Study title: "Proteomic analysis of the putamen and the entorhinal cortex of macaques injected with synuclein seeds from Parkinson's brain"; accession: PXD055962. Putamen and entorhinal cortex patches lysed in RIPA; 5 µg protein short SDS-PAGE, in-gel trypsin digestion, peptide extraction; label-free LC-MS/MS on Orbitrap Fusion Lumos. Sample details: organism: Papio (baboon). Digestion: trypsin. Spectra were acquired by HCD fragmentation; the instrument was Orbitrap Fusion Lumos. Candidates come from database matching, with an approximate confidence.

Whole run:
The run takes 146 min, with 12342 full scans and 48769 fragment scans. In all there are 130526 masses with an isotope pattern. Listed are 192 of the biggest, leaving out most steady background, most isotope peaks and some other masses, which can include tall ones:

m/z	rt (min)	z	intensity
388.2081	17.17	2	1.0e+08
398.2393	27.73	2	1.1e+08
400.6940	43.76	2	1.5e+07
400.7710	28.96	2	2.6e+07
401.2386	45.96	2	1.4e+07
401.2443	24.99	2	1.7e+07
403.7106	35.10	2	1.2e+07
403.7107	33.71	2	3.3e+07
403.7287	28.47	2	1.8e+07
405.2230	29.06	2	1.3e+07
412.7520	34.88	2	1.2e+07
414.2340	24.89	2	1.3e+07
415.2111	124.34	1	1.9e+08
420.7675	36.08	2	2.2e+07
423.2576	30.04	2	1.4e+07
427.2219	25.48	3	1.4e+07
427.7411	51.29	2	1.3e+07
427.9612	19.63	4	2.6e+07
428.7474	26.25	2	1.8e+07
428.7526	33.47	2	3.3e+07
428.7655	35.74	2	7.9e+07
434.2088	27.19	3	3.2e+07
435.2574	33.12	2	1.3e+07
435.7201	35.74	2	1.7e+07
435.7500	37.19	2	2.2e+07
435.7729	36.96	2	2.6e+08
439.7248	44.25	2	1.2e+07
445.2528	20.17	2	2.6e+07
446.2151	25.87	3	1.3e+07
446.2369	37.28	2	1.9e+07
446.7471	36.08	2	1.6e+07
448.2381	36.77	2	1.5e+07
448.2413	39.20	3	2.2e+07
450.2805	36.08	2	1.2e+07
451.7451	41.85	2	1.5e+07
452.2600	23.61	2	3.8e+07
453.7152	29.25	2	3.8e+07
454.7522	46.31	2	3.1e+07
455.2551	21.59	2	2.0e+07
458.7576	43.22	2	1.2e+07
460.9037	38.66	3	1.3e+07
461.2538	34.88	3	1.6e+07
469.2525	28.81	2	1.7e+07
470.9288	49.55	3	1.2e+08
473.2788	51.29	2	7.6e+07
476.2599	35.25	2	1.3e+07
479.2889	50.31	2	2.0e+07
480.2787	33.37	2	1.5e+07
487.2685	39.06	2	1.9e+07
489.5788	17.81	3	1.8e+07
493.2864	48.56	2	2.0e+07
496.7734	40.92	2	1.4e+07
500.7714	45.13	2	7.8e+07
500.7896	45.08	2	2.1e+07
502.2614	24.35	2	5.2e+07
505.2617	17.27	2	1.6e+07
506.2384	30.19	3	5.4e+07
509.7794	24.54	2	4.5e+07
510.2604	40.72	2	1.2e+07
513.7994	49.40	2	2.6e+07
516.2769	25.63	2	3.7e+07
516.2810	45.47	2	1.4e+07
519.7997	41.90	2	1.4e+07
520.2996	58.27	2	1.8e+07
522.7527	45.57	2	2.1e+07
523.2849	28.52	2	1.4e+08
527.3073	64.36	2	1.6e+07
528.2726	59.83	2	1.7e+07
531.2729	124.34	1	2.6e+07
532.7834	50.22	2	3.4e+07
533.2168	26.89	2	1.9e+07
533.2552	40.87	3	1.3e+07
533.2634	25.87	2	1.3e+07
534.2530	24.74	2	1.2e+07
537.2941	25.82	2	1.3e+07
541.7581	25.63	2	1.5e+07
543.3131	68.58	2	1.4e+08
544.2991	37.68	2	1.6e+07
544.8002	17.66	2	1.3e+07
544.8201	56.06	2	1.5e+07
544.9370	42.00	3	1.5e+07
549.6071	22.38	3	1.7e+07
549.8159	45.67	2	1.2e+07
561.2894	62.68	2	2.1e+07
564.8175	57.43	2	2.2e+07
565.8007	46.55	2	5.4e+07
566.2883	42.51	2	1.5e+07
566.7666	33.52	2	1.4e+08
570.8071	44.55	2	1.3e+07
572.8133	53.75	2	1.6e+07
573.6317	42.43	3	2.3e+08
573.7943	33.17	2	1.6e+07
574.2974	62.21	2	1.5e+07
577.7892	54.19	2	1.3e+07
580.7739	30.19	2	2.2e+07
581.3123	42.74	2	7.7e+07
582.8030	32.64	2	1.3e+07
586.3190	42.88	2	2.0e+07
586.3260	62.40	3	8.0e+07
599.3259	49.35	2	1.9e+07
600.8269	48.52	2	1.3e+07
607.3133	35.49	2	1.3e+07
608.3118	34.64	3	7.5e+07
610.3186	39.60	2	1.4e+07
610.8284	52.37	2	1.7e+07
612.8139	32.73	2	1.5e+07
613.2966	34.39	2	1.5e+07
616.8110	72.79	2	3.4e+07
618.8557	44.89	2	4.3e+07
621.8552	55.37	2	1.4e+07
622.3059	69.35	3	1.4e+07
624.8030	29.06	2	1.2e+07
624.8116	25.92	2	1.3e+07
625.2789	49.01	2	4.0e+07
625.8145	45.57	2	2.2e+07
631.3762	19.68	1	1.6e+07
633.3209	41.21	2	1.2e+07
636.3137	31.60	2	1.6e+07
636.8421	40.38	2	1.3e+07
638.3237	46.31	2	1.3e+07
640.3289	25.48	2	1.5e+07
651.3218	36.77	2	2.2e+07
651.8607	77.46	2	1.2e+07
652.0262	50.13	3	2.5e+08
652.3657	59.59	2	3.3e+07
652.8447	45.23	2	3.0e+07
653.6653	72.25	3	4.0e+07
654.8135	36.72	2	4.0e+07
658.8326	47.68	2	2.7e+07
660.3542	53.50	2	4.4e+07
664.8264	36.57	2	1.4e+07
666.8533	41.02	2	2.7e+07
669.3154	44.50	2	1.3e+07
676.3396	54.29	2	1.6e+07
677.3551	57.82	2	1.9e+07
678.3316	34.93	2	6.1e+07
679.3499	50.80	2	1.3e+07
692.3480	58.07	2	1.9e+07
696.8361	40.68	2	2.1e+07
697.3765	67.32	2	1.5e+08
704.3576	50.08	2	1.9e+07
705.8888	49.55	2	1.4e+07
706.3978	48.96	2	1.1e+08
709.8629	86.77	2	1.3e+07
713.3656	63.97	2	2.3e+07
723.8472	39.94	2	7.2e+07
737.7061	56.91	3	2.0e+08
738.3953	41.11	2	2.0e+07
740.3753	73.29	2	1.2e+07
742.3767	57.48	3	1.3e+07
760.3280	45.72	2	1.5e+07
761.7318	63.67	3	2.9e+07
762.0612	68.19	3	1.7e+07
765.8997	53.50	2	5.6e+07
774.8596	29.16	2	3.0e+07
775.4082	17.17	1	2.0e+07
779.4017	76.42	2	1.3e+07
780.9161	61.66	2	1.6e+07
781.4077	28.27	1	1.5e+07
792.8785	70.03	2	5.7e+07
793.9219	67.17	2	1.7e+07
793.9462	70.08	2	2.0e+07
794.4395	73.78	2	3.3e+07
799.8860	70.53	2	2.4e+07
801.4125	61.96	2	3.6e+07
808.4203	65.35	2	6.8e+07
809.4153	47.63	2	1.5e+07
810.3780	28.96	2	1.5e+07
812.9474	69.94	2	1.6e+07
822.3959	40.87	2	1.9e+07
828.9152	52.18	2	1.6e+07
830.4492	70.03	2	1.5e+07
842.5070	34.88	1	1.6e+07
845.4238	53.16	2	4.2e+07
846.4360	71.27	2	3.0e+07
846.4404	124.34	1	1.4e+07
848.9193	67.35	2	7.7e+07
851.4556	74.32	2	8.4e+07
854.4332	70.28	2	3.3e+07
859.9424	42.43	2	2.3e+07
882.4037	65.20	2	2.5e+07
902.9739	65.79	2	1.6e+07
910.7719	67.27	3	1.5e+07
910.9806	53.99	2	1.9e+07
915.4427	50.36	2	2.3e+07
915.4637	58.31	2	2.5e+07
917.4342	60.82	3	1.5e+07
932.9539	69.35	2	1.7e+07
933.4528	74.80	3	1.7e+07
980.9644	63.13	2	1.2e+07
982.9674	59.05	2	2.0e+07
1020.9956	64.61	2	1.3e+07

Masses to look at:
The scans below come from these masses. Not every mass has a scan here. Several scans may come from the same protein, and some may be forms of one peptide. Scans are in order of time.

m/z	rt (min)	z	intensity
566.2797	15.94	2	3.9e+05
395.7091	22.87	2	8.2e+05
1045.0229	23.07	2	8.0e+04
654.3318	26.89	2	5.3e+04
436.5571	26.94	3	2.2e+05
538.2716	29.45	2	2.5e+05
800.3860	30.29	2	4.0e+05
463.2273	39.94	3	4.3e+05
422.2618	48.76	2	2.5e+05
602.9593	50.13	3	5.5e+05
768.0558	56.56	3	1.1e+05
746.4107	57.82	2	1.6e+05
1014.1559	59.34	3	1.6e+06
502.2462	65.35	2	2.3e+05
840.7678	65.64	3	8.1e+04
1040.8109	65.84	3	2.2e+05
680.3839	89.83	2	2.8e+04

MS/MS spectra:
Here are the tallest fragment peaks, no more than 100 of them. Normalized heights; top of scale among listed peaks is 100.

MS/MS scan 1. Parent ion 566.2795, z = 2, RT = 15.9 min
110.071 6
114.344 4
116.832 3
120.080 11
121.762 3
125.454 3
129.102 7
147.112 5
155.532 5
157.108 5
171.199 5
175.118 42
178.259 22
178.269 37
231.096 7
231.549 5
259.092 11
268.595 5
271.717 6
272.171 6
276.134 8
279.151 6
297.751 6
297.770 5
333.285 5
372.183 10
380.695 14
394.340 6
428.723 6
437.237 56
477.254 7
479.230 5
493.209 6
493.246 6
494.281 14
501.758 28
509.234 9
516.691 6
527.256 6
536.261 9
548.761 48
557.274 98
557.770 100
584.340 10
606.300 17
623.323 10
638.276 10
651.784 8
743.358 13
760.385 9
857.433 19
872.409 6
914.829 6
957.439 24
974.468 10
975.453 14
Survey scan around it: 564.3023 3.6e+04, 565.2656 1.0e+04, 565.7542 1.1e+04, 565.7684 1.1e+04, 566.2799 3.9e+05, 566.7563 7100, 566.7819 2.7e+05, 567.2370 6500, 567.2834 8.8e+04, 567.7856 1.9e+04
Ion assignments: 175.118 (y1) | 494.281 (y3) | 623.323 (y4) | 760.385 (y5) | 380.695 (y5 2+) | 437.237 (y6 2+) | 501.758 (y7 2+) | 259.092 (b2) | 509.234 (b4) | 638.276 (b5) | 957.439 (b7) | 157.108 (y1-H2O) | 477.254 (y3-NH3) | 606.300 (y4-NH3) | 743.358 (y5-NH3) | 428.723 (y6-NH3 2+) | 493.246 (y7-NH3 2+) | 231.096 (a2) | 557.274 (parent-H2O 2+) | 557.770 (parent-NH3 2+) | 110.071 (imm. H)
Likeliest peptide: EEIHEYRR (confident)
Protein: Vimentin (INA, A0A096P6G7, Papio anubis)

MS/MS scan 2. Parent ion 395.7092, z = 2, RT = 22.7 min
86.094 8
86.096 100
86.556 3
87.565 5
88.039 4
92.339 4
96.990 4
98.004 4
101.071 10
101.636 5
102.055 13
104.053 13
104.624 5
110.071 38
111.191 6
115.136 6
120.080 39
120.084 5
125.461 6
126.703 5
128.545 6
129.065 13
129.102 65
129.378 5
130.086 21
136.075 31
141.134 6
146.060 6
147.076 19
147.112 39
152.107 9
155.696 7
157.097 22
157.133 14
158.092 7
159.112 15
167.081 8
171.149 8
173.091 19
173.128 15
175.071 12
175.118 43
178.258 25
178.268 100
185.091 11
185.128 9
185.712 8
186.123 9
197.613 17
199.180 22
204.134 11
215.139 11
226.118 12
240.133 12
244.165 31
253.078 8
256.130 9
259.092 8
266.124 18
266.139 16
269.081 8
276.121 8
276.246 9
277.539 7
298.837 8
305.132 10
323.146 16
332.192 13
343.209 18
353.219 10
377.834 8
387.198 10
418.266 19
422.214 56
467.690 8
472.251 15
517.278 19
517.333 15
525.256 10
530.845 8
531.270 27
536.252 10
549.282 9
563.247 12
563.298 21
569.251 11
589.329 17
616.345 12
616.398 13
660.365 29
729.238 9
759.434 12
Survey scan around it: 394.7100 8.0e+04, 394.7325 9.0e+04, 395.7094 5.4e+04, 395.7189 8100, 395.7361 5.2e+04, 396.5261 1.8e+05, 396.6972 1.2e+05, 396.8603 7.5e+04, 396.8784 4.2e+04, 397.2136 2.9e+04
Ion assignments: 147.112 (y1) | 244.165 (y2) | 517.278 (y4) | 616.345 (y5) | 175.071 (b2) | 129.102 (y1-H2O) | 130.086 (y1-NH3) | 256.130 (b3-H2O) | 147.076 (a2) | 387.198 (parent-NH3 2+) | 86.096 (imm. L/I)
Likeliest peptide: SSVLC(+57.02)PK (leaning)
Protein: Choline transporter-like protein (SLC44A1, A0A2I3N4U8, Papio anubis), if the peptide is right

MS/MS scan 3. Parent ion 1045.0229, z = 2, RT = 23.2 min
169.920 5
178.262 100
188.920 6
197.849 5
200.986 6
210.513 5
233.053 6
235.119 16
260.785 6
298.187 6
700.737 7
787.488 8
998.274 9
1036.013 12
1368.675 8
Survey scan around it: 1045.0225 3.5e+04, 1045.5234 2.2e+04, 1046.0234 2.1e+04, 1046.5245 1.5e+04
Ion assignments: 1368.675 (y14) | 235.119 (b2) | 1036.013 (parent-H2O 2+)
Likeliest peptide: HPSSQLAGPGVEGGEGTQKPR (tentative)
Protein: Proline rich transmembrane protein 2 (PRRT2, A0A096NMJ3, Papio anubis), if the peptide is right

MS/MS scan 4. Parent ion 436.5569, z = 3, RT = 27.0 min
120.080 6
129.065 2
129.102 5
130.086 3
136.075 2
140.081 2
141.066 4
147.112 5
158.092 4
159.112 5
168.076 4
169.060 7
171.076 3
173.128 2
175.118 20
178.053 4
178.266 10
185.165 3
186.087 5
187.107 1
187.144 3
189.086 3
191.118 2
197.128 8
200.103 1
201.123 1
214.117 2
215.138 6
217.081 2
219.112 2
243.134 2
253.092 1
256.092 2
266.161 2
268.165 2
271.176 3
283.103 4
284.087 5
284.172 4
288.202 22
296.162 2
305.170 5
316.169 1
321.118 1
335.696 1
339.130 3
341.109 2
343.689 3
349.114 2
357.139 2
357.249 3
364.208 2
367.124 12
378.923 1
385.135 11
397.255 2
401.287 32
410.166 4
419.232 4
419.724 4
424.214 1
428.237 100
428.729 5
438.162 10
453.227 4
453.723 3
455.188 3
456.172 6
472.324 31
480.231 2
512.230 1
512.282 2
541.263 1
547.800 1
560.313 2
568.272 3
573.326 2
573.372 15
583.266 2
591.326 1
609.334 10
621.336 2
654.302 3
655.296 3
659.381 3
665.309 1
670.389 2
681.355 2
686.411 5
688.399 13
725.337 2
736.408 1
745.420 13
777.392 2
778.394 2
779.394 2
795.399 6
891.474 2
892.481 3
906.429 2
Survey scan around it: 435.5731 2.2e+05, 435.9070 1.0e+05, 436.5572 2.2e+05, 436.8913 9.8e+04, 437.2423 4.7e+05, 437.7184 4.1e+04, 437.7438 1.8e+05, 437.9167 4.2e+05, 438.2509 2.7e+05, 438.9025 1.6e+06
Ion assignments: 147.112 (y1) | 284.172 (y2) | 397.255 (y3) | 512.282 (y4) | 609.334 (y5) | 305.170 (y5 2+) | 795.399 (y7) | 243.134 (b2) | 129.102 (y1-H2O) | 130.086 (y1-NH3) | 266.161 (y2-H2O) | 591.326 (y5-H2O) | 777.392 (y7-H2O) | 906.429 (y8-NH3) | 453.227 (y8-H2O 2+) | 453.723 (y8-NH3 2+) | 296.162 (b3-H2O) | 215.138 (a2)
Likeliest peptide: ELAAQGEPDLHK (fairly confident)
Protein: Phosphodiesterase (PDE1A, A0A2I3N850, Papio anubis)

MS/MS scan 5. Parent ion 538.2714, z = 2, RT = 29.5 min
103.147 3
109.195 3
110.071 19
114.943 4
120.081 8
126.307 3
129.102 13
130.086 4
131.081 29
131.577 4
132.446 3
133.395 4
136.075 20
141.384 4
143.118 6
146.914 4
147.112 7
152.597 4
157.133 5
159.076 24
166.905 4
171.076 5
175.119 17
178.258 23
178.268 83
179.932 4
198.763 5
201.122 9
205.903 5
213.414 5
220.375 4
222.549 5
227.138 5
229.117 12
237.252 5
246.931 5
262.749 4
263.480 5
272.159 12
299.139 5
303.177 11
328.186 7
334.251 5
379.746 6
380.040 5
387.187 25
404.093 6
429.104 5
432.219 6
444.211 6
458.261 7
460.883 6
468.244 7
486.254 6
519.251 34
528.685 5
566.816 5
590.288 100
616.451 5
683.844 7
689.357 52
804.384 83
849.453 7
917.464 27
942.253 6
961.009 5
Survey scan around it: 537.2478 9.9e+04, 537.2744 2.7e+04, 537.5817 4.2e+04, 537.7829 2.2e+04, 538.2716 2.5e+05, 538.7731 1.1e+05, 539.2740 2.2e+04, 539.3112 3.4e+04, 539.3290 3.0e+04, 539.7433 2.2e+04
Ion assignments: 175.119 (y1) | 303.177 (y2) | 432.219 (y3) | 519.251 (y4) | 590.288 (y5) | 689.357 (y6) | 804.384 (y7) | 917.464 (y8) | 159.076 (b2) | 272.159 (b3) | 387.187 (b4) | 486.254 (b5) | 468.244 (b5-H2O) | 131.081 (a2) | 458.261 (a5) | 201.122 (internal LD-CO) | 229.117 (internal LD) | 328.186 (internal LDV)
Likeliest peptide: SALDVASEQR (confident)
Protein: SET binding factor 1 (SBF1, A0A2I3MBX1, Papio anubis)

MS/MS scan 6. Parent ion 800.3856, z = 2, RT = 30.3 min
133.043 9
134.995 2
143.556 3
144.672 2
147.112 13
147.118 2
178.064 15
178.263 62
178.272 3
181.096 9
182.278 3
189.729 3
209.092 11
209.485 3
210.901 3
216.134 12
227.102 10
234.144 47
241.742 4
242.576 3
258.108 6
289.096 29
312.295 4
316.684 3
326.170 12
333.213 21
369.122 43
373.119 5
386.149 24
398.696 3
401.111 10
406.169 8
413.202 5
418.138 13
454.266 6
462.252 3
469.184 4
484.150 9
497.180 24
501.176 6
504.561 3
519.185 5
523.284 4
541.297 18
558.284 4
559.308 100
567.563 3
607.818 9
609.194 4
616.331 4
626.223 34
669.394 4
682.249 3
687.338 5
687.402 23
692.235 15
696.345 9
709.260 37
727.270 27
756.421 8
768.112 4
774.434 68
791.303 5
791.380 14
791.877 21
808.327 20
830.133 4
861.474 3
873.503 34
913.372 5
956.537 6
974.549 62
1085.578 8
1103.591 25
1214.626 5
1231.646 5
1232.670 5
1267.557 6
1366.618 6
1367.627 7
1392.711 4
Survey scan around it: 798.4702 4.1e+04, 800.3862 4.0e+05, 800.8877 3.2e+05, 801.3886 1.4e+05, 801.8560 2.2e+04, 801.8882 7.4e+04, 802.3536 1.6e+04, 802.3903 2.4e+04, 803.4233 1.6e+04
Ion assignments: 147.112 (y1) | 234.144 (y2) | 333.213 (y3) | 462.252 (y4) | 559.308 (y5) | 687.402 (y6) | 774.434 (y7) | 873.503 (y8) | 974.549 (y9) | 1103.591 (y10) | 1231.646 (y11) | 616.331 (y11 2+) | 696.345 (y12 2+) | 209.092 (b2) | 369.122 (b3) | 497.180 (b4) | 626.223 (b5) | 727.270 (b6) | 913.372 (b8) | 1267.557 (b11) | 1366.618 (b12) | 216.134 (y2-H2O) | 541.297 (y5-H2O) | 669.394 (y6-H2O) | 756.421 (y7-H2O) | 956.537 (y9-H2O) | 1085.578 (y10-H2O) | 1214.626 (y11-NH3) | 607.818 (y11-NH3 2+) | 687.338 (y12-H2O 2+) | 609.194 (b5-NH3) | 709.260 (b6-H2O) | 808.327 (b7-H2O) | 181.096 (a2) | 469.184 (a4) | 791.380 (parent-H2O 2+) | 791.877 (parent-NH3 2+) | 227.102 (internal PE) | 258.108 (internal QE) | 289.096 (internal C(+57.02)Q) | 326.170 (internal PEV) | 386.149 (internal PC(+57.02)Q) | 413.202 (internal PEVS) | 418.138 (internal C(+57.02)QE) | 454.266 (internal KPEV) | 519.185 (internal C(+57.02)QET) | 133.043 (imm. C(cam)) | 1367.627 (b12 isotope)
Likeliest peptide: (-17.03)-QPC(+57.02)QETVSKPEVSK (confident)
Protein: Proline rich transmembrane protein 2 (PRRT2, A0A096NMJ3, Papio anubis)

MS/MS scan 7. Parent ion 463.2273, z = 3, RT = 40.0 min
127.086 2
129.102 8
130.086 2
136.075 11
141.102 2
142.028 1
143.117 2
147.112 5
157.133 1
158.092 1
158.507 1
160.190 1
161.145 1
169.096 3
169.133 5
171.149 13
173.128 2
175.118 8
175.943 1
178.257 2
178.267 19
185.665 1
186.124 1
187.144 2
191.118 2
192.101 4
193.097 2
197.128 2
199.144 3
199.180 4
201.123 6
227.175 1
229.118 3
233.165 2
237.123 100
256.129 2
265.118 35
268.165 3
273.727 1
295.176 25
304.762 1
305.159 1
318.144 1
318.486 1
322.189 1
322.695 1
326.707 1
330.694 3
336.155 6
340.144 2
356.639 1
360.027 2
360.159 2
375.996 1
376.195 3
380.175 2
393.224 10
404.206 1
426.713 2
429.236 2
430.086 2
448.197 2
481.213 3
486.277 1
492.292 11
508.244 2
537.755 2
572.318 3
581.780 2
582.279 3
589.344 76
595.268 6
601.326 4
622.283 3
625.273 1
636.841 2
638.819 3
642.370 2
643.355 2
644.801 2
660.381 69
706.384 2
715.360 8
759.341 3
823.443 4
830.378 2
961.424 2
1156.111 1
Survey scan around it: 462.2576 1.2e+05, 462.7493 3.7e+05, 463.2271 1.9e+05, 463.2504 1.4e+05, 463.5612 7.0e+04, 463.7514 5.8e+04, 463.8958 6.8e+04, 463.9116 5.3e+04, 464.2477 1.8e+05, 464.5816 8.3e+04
Ion assignments: 622.283 (y5) | 759.341 (y6) | 380.175 (y6 2+) | 830.378 (y7) | 961.424 (y8) | 481.213 (y8 2+) | 537.755 (y9 2+) | 595.268 (y10 2+) | 644.801 (y11 2+) | 199.144 (b2) | 171.149 (a2)
Likeliest peptide: VVDLMAHM(+57.02)ASKE (doubtful); or VVDLMAHMASK(+57.02)E (doubtful)
The peaks do not settle the modification site.
Protein: Glyceraldehyde-3-phosphate dehydrogenase (A0A096NGN6, Papio anubis), if the peptide is right

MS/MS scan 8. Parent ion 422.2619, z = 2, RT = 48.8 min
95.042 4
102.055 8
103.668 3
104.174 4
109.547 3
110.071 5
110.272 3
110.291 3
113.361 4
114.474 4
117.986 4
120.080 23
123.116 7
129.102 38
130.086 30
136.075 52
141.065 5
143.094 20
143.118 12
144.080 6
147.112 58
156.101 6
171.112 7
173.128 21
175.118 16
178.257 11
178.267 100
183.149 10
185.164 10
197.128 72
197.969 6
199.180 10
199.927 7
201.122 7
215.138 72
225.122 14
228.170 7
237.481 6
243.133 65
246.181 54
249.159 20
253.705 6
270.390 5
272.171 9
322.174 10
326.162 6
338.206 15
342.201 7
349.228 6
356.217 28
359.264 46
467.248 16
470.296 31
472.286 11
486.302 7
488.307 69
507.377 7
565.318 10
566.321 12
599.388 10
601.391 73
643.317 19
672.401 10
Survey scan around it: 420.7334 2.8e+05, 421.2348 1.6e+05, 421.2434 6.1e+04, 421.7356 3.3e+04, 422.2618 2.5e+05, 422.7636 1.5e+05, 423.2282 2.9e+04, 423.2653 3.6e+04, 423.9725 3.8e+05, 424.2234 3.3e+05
Ion assignments: 147.112 (y1) | 246.181 (y2) | 359.264 (y3) | 488.307 (y4) | 601.391 (y5) | 243.133 (b2) | 356.217 (b3) | 129.102 (y1-H2O) | 130.086 (y1-NH3) | 228.170 (y2-H2O) | 470.296 (y4-H2O) | 349.228 (y6-NH3 2+) | 225.122 (b2-H2O) | 338.206 (b3-H2O) | 467.248 (b4-H2O) | 102.055 (a1) | 215.138 (a2) | 342.201 (internal EIV)
Likeliest peptide: ELLEIVK (fairly confident)
Protein: S-adenosylmethionine synthase (MAT2A, A0A096NZT8, Papio anubis)

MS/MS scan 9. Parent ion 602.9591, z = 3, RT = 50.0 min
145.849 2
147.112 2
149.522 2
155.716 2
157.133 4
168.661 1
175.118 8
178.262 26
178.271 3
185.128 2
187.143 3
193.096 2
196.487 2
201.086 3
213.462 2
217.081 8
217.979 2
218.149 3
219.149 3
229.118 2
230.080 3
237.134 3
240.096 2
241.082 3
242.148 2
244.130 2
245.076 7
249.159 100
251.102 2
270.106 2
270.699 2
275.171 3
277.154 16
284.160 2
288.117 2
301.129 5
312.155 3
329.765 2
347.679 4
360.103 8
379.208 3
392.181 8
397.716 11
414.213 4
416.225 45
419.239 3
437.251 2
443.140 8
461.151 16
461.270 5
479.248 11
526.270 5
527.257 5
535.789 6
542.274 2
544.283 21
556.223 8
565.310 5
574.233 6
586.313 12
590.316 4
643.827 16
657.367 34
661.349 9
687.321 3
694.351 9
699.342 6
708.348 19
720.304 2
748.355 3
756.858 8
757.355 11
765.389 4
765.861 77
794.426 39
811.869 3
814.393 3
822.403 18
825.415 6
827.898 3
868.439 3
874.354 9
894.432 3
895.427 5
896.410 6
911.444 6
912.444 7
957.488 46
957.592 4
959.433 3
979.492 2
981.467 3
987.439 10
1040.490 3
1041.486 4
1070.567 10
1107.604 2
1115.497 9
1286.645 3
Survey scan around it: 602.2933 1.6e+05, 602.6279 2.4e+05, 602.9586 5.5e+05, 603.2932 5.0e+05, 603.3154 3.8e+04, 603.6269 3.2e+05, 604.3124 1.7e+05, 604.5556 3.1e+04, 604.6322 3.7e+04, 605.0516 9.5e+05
Ion assignments: 175.118 (y1) | 416.225 (y4) | 544.283 (y5) | 657.367 (y6) | 794.426 (y7) | 397.716 (y7 2+) | 957.488 (y8) | 479.248 (y8 2+) | 1070.567 (y9) | 535.789 (y9 2+) | 586.313 (y10 2+) | 1286.645 (y11) | 643.827 (y11 2+) | 708.348 (y12 2+) | 765.861 (y13 2+) | 822.403 (y14 2+) | 277.154 (b2) | 392.181 (b3) | 526.270 (y5-H2O) | 527.257 (y5-NH3) | 699.342 (y12-H2O 2+) | 756.858 (y13-H2O 2+) | 757.355 (y13-NH3 2+) | 687.321 (b11-H2O 2+) | 249.159 (a2) | 217.081 (internal DT) | 229.118 (internal LD) | 242.148 (internal LQ) | 245.076 (internal DE) | 301.129 (internal YH) | 360.103 (internal DED) | 379.208 (internal HLQ) | 414.213 (internal IYH) | 461.151 (internal DEDT) | 542.274 (internal YHLQ)
Likeliest peptide: YLDEDTIYHLQPSGR (confident)
Protein: S-adenosylmethionine synthase (MAT2A, A0A096NZT8, Papio anubis)
Likely co-fragmented peptide: HVSIQEAESYAESVGAK [z=3] - 147.112 (y1) | 218.149 (y2) | 237.134 (b2) | 275.171 (y3) | 437.251 (b4) | 461.270 (y5) | 565.310 (b5) | 590.316 (y6) | 661.349 (y7) | 694.351 (b6) | 765.389 (b7) | 894.432 (b8) | 911.444 (y9) | 981.467 (b9) | 1040.490 (y10)

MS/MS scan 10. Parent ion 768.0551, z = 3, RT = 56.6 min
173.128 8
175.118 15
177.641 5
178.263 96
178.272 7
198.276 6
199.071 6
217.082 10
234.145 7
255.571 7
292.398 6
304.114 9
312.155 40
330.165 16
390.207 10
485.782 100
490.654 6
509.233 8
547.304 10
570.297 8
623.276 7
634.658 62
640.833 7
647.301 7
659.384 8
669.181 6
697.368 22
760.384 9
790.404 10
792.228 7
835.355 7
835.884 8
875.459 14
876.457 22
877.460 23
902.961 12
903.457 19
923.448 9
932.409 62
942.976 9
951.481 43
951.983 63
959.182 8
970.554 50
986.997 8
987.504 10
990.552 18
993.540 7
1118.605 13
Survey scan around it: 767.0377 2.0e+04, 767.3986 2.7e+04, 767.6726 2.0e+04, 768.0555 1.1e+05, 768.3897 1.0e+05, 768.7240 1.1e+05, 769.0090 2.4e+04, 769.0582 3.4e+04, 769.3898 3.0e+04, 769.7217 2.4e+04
Ion assignments: 175.118 (y1) | 970.554 (y8) | 485.782 (y8 2+) | 697.368 (y13 2+) | 790.404 (y15 2+) | 902.961 (y17 2+) | 951.481 (y18 2+) | 986.997 (y19 2+) | 217.082 (b2) | 330.165 (b3) | 199.071 (b2-H2O) | 312.155 (b3-H2O) | 509.233 (internal PPQAN(+0.98)) | 903.457 (y17 2+ isotope) | 951.983 (y18 2+ isotope) | 987.504 (y19 2+ isotope)
Likeliest peptide: DTLAPPQAN(+0.98)GGPPDPGFLRPQR (fairly confident)
Protein: SET binding factor 1 (SBF1, A0A2I3MBX1, Papio anubis)

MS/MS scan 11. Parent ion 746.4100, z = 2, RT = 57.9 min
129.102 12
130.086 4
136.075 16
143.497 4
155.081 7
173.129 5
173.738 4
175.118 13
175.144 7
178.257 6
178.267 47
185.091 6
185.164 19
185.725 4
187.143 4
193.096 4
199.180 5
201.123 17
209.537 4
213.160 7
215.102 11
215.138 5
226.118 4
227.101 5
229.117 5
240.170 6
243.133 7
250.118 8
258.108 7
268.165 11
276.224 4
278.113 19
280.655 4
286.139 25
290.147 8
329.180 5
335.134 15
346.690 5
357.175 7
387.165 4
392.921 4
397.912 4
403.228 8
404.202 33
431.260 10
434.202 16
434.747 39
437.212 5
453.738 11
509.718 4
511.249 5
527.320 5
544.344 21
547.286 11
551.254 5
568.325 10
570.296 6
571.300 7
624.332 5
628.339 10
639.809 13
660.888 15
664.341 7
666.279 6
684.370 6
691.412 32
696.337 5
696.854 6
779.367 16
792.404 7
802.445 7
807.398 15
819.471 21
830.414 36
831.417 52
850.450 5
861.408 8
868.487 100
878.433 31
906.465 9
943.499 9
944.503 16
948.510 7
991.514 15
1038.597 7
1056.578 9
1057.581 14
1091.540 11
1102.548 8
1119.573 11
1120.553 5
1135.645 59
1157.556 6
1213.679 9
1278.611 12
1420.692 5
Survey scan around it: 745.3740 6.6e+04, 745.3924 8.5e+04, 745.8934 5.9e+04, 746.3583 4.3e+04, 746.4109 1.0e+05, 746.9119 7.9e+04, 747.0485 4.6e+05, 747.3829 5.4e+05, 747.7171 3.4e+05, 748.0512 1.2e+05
Ion assignments: 175.118 (y1) | 868.487 (y8) | 434.747 (y8 2+) | 1038.597 (y10) | 1135.645 (y11) | 568.325 (y11 2+) | 215.102 (b2) | 286.139 (b3) | 357.175 (b4) | 511.249 (b6) | 624.332 (b7) | 329.180 (a4) | 226.118 (internal APG) | 258.108 (internal DAA) | 268.165 (internal PGI)
Likeliest peptide: VDAAPGIPPAVESLR (confident)
Protein: Tubulin-specific chaperone C (TBCC, A0A096MKM5, Papio anubis)
Likely co-fragmented peptide: NYGVIIPYPPSNR [z=2] - 278.113 (b2) | 335.134 (b3) | 434.202 (b4) | 547.286 (b5) | 570.296 (y5) | 830.414 (y7) | 943.499 (y8) | 1056.578 (y9)

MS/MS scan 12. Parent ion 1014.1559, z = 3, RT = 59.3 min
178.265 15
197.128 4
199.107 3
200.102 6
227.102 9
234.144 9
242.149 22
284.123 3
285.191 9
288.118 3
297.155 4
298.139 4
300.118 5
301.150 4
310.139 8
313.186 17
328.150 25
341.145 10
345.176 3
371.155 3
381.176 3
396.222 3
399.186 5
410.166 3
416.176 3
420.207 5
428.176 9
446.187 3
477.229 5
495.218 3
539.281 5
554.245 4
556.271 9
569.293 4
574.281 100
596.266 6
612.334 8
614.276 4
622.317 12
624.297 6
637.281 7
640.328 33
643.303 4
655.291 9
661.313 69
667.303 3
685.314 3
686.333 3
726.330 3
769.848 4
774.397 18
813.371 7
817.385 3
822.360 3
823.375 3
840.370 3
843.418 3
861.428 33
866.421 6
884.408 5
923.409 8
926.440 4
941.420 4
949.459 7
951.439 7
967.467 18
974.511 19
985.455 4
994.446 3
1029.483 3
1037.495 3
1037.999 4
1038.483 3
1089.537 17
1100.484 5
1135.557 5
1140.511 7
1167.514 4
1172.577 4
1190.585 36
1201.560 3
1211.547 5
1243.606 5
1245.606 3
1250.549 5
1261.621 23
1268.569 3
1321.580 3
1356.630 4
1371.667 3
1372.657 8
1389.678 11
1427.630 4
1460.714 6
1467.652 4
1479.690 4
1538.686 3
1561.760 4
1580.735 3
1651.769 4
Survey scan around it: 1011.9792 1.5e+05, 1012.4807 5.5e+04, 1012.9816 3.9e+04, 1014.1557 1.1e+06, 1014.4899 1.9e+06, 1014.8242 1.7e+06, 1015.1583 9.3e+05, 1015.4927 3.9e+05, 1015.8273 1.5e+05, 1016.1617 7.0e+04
Ion assignments: 234.144 (y2) | 420.207 (y4) | 477.229 (y5) | 574.281 (y6) | 661.313 (y7) | 774.397 (y8) | 861.428 (y9) | 974.511 (y10) | 1089.537 (y11) | 1190.585 (y12) | 1261.621 (y13) | 1389.678 (y14) | 1460.714 (y15) | 1561.760 (y16) | 1037.495 (y22 2+) | 242.149 (b3) | 313.186 (b4) | 539.281 (b6) | 640.328 (b7) | 866.421 (b9) | 967.467 (b10) | 1135.557 (b12) | 1479.690 (b16) | 1580.735 (b17) | 1651.769 (b18) | 345.176 (y3-H2O) | 556.271 (y6-H2O) | 643.303 (y7-H2O) | 843.418 (y9-H2O) | 1172.577 (y12-H2O) | 1243.606 (y13-H2O) | 1371.667 (y14-H2O) | 1372.657 (y14-NH3) | 686.333 (y14-H2O 2+) | 622.317 (b7-H2O) | 949.459 (b10-H2O) | 1245.606 (b14-H2O) | 285.191 (a4) | 612.334 (a7) | 199.107 (internal TP) | 200.102 (internal AQ) | 227.102 (internal PE) | 288.118 (internal ASE) | 297.155 (internal PAGA) | 298.139 (internal APE) | 301.150 (internal TAQ) | 310.139 (internal PET-H2O) | 328.150 (internal PET) | 341.145 (internal PGGE) | 399.186 (internal APET) | 416.176 (internal QATD) | 428.176 (internal PGGES) | 554.245 (internal PETPE) | 655.291 (internal PETPET) | 1037.999 (y22 2+ isotope)
Likeliest peptide: AGLAPETPETPAGASETAQATDLSLSPGGESK (confident)
Protein: Proline rich transmembrane protein 2 (PRRT2, A0A096NMJ3, Papio anubis)

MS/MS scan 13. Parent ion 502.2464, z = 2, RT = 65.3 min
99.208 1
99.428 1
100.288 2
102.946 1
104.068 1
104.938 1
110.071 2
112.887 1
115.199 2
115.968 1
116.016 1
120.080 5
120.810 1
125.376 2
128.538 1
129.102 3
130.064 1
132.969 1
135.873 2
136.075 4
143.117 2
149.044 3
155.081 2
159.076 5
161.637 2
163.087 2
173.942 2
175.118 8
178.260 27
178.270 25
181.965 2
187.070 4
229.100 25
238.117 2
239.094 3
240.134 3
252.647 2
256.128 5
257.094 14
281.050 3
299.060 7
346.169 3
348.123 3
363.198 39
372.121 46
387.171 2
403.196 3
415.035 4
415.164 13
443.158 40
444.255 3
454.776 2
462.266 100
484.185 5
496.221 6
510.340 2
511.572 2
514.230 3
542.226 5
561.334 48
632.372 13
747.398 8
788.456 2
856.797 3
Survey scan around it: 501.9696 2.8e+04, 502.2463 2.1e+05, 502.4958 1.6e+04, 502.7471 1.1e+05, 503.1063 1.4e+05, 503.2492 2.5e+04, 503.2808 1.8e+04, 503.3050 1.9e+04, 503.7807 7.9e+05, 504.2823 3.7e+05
Ion assignments: 175.118 (y1) | 363.198 (y3) | 462.266 (y4) | 561.334 (y5) | 632.372 (y6) | 747.398 (y7) | 257.094 (b2) | 372.121 (b3) | 443.158 (b4) | 542.226 (b5) | 346.169 (y3-NH3) | 444.255 (y4-H2O) | 116.016 (a1) | 229.100 (a2) | 415.164 (a4) | 514.230 (a5) | 159.076 (internal DA-CO) | 187.070 (internal DA)
Likeliest peptide: C(+39.99)LDAVVSTR (leaning)
Protein: Cullin associated and neddylation dissociated 1 (CAND1, A0A096MU71, Papio anubis), if the peptide is right

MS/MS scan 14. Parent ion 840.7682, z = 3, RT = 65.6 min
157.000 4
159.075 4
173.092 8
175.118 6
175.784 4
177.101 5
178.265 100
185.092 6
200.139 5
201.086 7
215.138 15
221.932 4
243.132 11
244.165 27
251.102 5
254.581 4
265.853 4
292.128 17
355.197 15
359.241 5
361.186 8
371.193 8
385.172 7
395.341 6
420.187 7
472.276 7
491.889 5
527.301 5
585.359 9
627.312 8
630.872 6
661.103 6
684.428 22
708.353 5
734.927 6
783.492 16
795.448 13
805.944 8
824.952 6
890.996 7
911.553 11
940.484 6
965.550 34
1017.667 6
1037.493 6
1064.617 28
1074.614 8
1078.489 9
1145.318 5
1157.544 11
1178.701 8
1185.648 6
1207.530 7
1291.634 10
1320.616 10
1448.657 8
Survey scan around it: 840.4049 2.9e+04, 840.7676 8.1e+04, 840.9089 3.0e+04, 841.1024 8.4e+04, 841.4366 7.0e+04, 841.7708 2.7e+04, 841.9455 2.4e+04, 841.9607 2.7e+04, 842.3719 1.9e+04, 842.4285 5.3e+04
Ion assignments: 175.118 (y1) | 359.241 (y3) | 795.448 (y7) | 965.550 (y9) | 1064.617 (y10) | 805.944 (y16 2+) | 890.996 (y18 2+) | 201.086 (b2) | 630.872 (y12-H2O 2+) | 385.172 (b4-H2O) | 173.092 (a2) | 371.193 (internal IADA)
Likeliest peptide: AETTSSYVASGSTTIVGLHIADALR (fairly confident)
Protein: Phosphodiesterase (PDE1A, A0A2I3N850, Papio anubis)

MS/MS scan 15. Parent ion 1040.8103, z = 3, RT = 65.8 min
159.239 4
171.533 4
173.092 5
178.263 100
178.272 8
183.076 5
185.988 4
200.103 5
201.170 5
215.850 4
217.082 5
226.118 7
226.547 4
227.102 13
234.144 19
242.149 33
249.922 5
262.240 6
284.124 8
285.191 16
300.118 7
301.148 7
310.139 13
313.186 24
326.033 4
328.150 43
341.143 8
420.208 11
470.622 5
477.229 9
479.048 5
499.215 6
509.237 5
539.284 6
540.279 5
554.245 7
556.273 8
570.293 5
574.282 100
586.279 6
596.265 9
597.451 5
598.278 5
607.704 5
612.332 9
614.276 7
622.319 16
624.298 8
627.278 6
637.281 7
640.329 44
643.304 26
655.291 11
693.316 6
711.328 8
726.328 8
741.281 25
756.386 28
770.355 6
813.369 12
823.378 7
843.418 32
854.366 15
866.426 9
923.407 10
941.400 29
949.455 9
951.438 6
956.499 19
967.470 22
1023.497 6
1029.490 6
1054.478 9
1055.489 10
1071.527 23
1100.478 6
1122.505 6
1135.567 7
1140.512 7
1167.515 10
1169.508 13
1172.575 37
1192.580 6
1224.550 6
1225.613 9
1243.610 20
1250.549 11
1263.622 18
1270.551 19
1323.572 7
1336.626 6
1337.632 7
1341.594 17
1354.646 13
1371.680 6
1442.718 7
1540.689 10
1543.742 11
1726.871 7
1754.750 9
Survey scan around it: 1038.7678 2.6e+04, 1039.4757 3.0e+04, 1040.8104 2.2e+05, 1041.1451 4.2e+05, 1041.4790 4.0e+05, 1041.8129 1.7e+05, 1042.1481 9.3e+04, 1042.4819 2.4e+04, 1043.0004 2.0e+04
Compared with scan 12, the neutral mass is about 79.96 Da heavier. Shared peaks include that scan's b7, b9, b10, b12, y2, y4, y5 and y6. Moved by the same mass: scan 12's y7 to 741.281, y8 to 854.366, y9 to 941.400, y10 to 1054.478, y11 to 1169.508.
Ion assignments: 234.144 (y2) | 420.208 (y4) | 477.229 (y5) | 574.282 (y6) | 741.281 (y7) | 854.366 (y8) | 941.400 (y9) | 1054.478 (y10) | 1169.508 (y11) | 1270.551 (y12) | 1341.594 (y13) | 1540.689 (y15) | 242.149 (b3) | 313.186 (b4) | 539.284 (b6) | 640.329 (b7) | 866.426 (b9) | 967.470 (b10) | 1135.567 (b12) | 1192.580 (b13) | 1263.622 (b14) | 173.092 (y3-H2O 2+) | 556.273 (y6-H2O) | 643.304 (y7-H3PO4) | 756.386 (y8-H3PO4) | 843.418 (y9-H3PO4) | 956.499 (y10-H3PO4) | 1071.527 (y11-H3PO4) | 1172.575 (y12-H3PO4) | 1243.610 (y13-H3PO4) | 1323.572 (y13-H2O) | 1371.680 (y14-H3PO4) | 726.328 (y14-H2O 2+) | 1442.718 (y15-H3PO4) | 1543.742 (y16-H3PO4) | 622.319 (b7-H2O) | 949.455 (b10-H2O) | 285.191 (a4) | 612.332 (a7) | 200.103 (internal AQ) | 217.082 (internal SE) | 226.118 (internal PAG) | 227.102 (internal PE) | 301.148 (internal TAQ) | 310.139 (internal PET-H2O) | 328.150 (internal PET) | 341.143 (internal PGGE) | 554.245 (internal PETPE) | 655.291 (internal PETPET) | 1055.489 (y10 isotope)
Likeliest peptide: AGLAPETPETPAGASETAQATDLSLS(+79.97)PGGESK (confident)
Protein: Proline rich transmembrane protein 2 (PRRT2, A0A096NMJ3, Papio anubis)

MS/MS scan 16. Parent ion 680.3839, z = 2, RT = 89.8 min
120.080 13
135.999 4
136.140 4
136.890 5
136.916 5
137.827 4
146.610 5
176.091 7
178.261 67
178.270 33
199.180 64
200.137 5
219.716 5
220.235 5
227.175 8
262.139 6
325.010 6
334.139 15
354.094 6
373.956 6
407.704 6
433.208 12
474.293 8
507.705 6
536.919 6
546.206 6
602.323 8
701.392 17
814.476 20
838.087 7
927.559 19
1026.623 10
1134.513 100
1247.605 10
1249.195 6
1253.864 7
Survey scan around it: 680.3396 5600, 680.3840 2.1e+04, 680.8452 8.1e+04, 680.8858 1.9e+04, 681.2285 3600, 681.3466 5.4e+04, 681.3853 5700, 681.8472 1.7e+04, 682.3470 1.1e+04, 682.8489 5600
Ion assignments: 602.323 (y5) | 701.392 (y6) | 814.476 (y7) | 927.559 (y8) | 1026.623 (y9) | 334.139 (b3) | 433.208 (b4) | 120.080 (imm. F)
Likeliest peptide: DAFVILVENALR (fairly confident)
Protein: Choline transporter-like protein (SLC44A1, A0A2I3N4U8, Papio anubis)

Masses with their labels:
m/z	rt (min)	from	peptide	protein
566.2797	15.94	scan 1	EEIHEYRR	INA
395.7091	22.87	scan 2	SSVLC(+57.02)PK (uncertain)	SLC44A1, if the peptide is right
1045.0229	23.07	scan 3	HPSSQLAGPGVEGGEGTQKPR (uncertain)	PRRT2, if the peptide is right
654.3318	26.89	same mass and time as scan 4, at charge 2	ELAAQGEPDLHK	PDE1A
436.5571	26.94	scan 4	ELAAQGEPDLHK	PDE1A
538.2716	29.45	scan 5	SALDVASEQR	SBF1
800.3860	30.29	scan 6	(-17.03)-QPC(+57.02)QETVSKPEVSK	PRRT2
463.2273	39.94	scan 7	VVDLMAHM(+57.02)ASKE (only a guess)	Glyceraldehyde-3-phosphate dehydrogenase (A0A096NGN6), if the peptide is right
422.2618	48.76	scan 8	ELLEIVK	MAT2A
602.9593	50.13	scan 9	YLDEDTIYHLQPSGR	MAT2A
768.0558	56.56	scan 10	DTLAPPQAN(+0.98)GGPPDPGFLRPQR	SBF1
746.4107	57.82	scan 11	VDAAPGIPPAVESLR	TBCC
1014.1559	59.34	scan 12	AGLAPETPETPAGASETAQATDLSLSPGGESK	PRRT2
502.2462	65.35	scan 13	C(+39.99)LDAVVSTR (uncertain)	CAND1, if the peptide is right
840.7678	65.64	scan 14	AETTSSYVASGSTTIVGLHIADALR	PDE1A
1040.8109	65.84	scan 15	AGLAPETPETPAGASETAQATDLSLS(+79.97)PGGESK	PRRT2
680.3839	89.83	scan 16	DAFVILVENALR	SLC44A1

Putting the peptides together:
- Scans 4 and 14: 2 peptides of Phosphodiesterase (PDE1A, A0A2I3N850, Papio anubis). These scans cover residues 450-474 and 518-529 of its 545 residues.
- Scans 5 and 10: 2 peptides of SET binding factor 1 (SBF1, A0A2I3MBX1, Papio anubis). These scans cover residues 827-836 and 1433-1454 of its 2109 residues.
- Scans 6, 12 and 15: 2 peptides of Proline rich transmembrane protein 2 (PRRT2, A0A096NMJ3, Papio anubis). These scans cover residues 65-96 and 103-116 of its 394 residues. Scan 3 may belong here too.
- Scans 8 and 9: 2 peptides of S-adenosylmethionine synthase (MAT2A, A0A096NZT8, Papio anubis). These scans cover residues 235-249 and 344-350 of its 413 residues.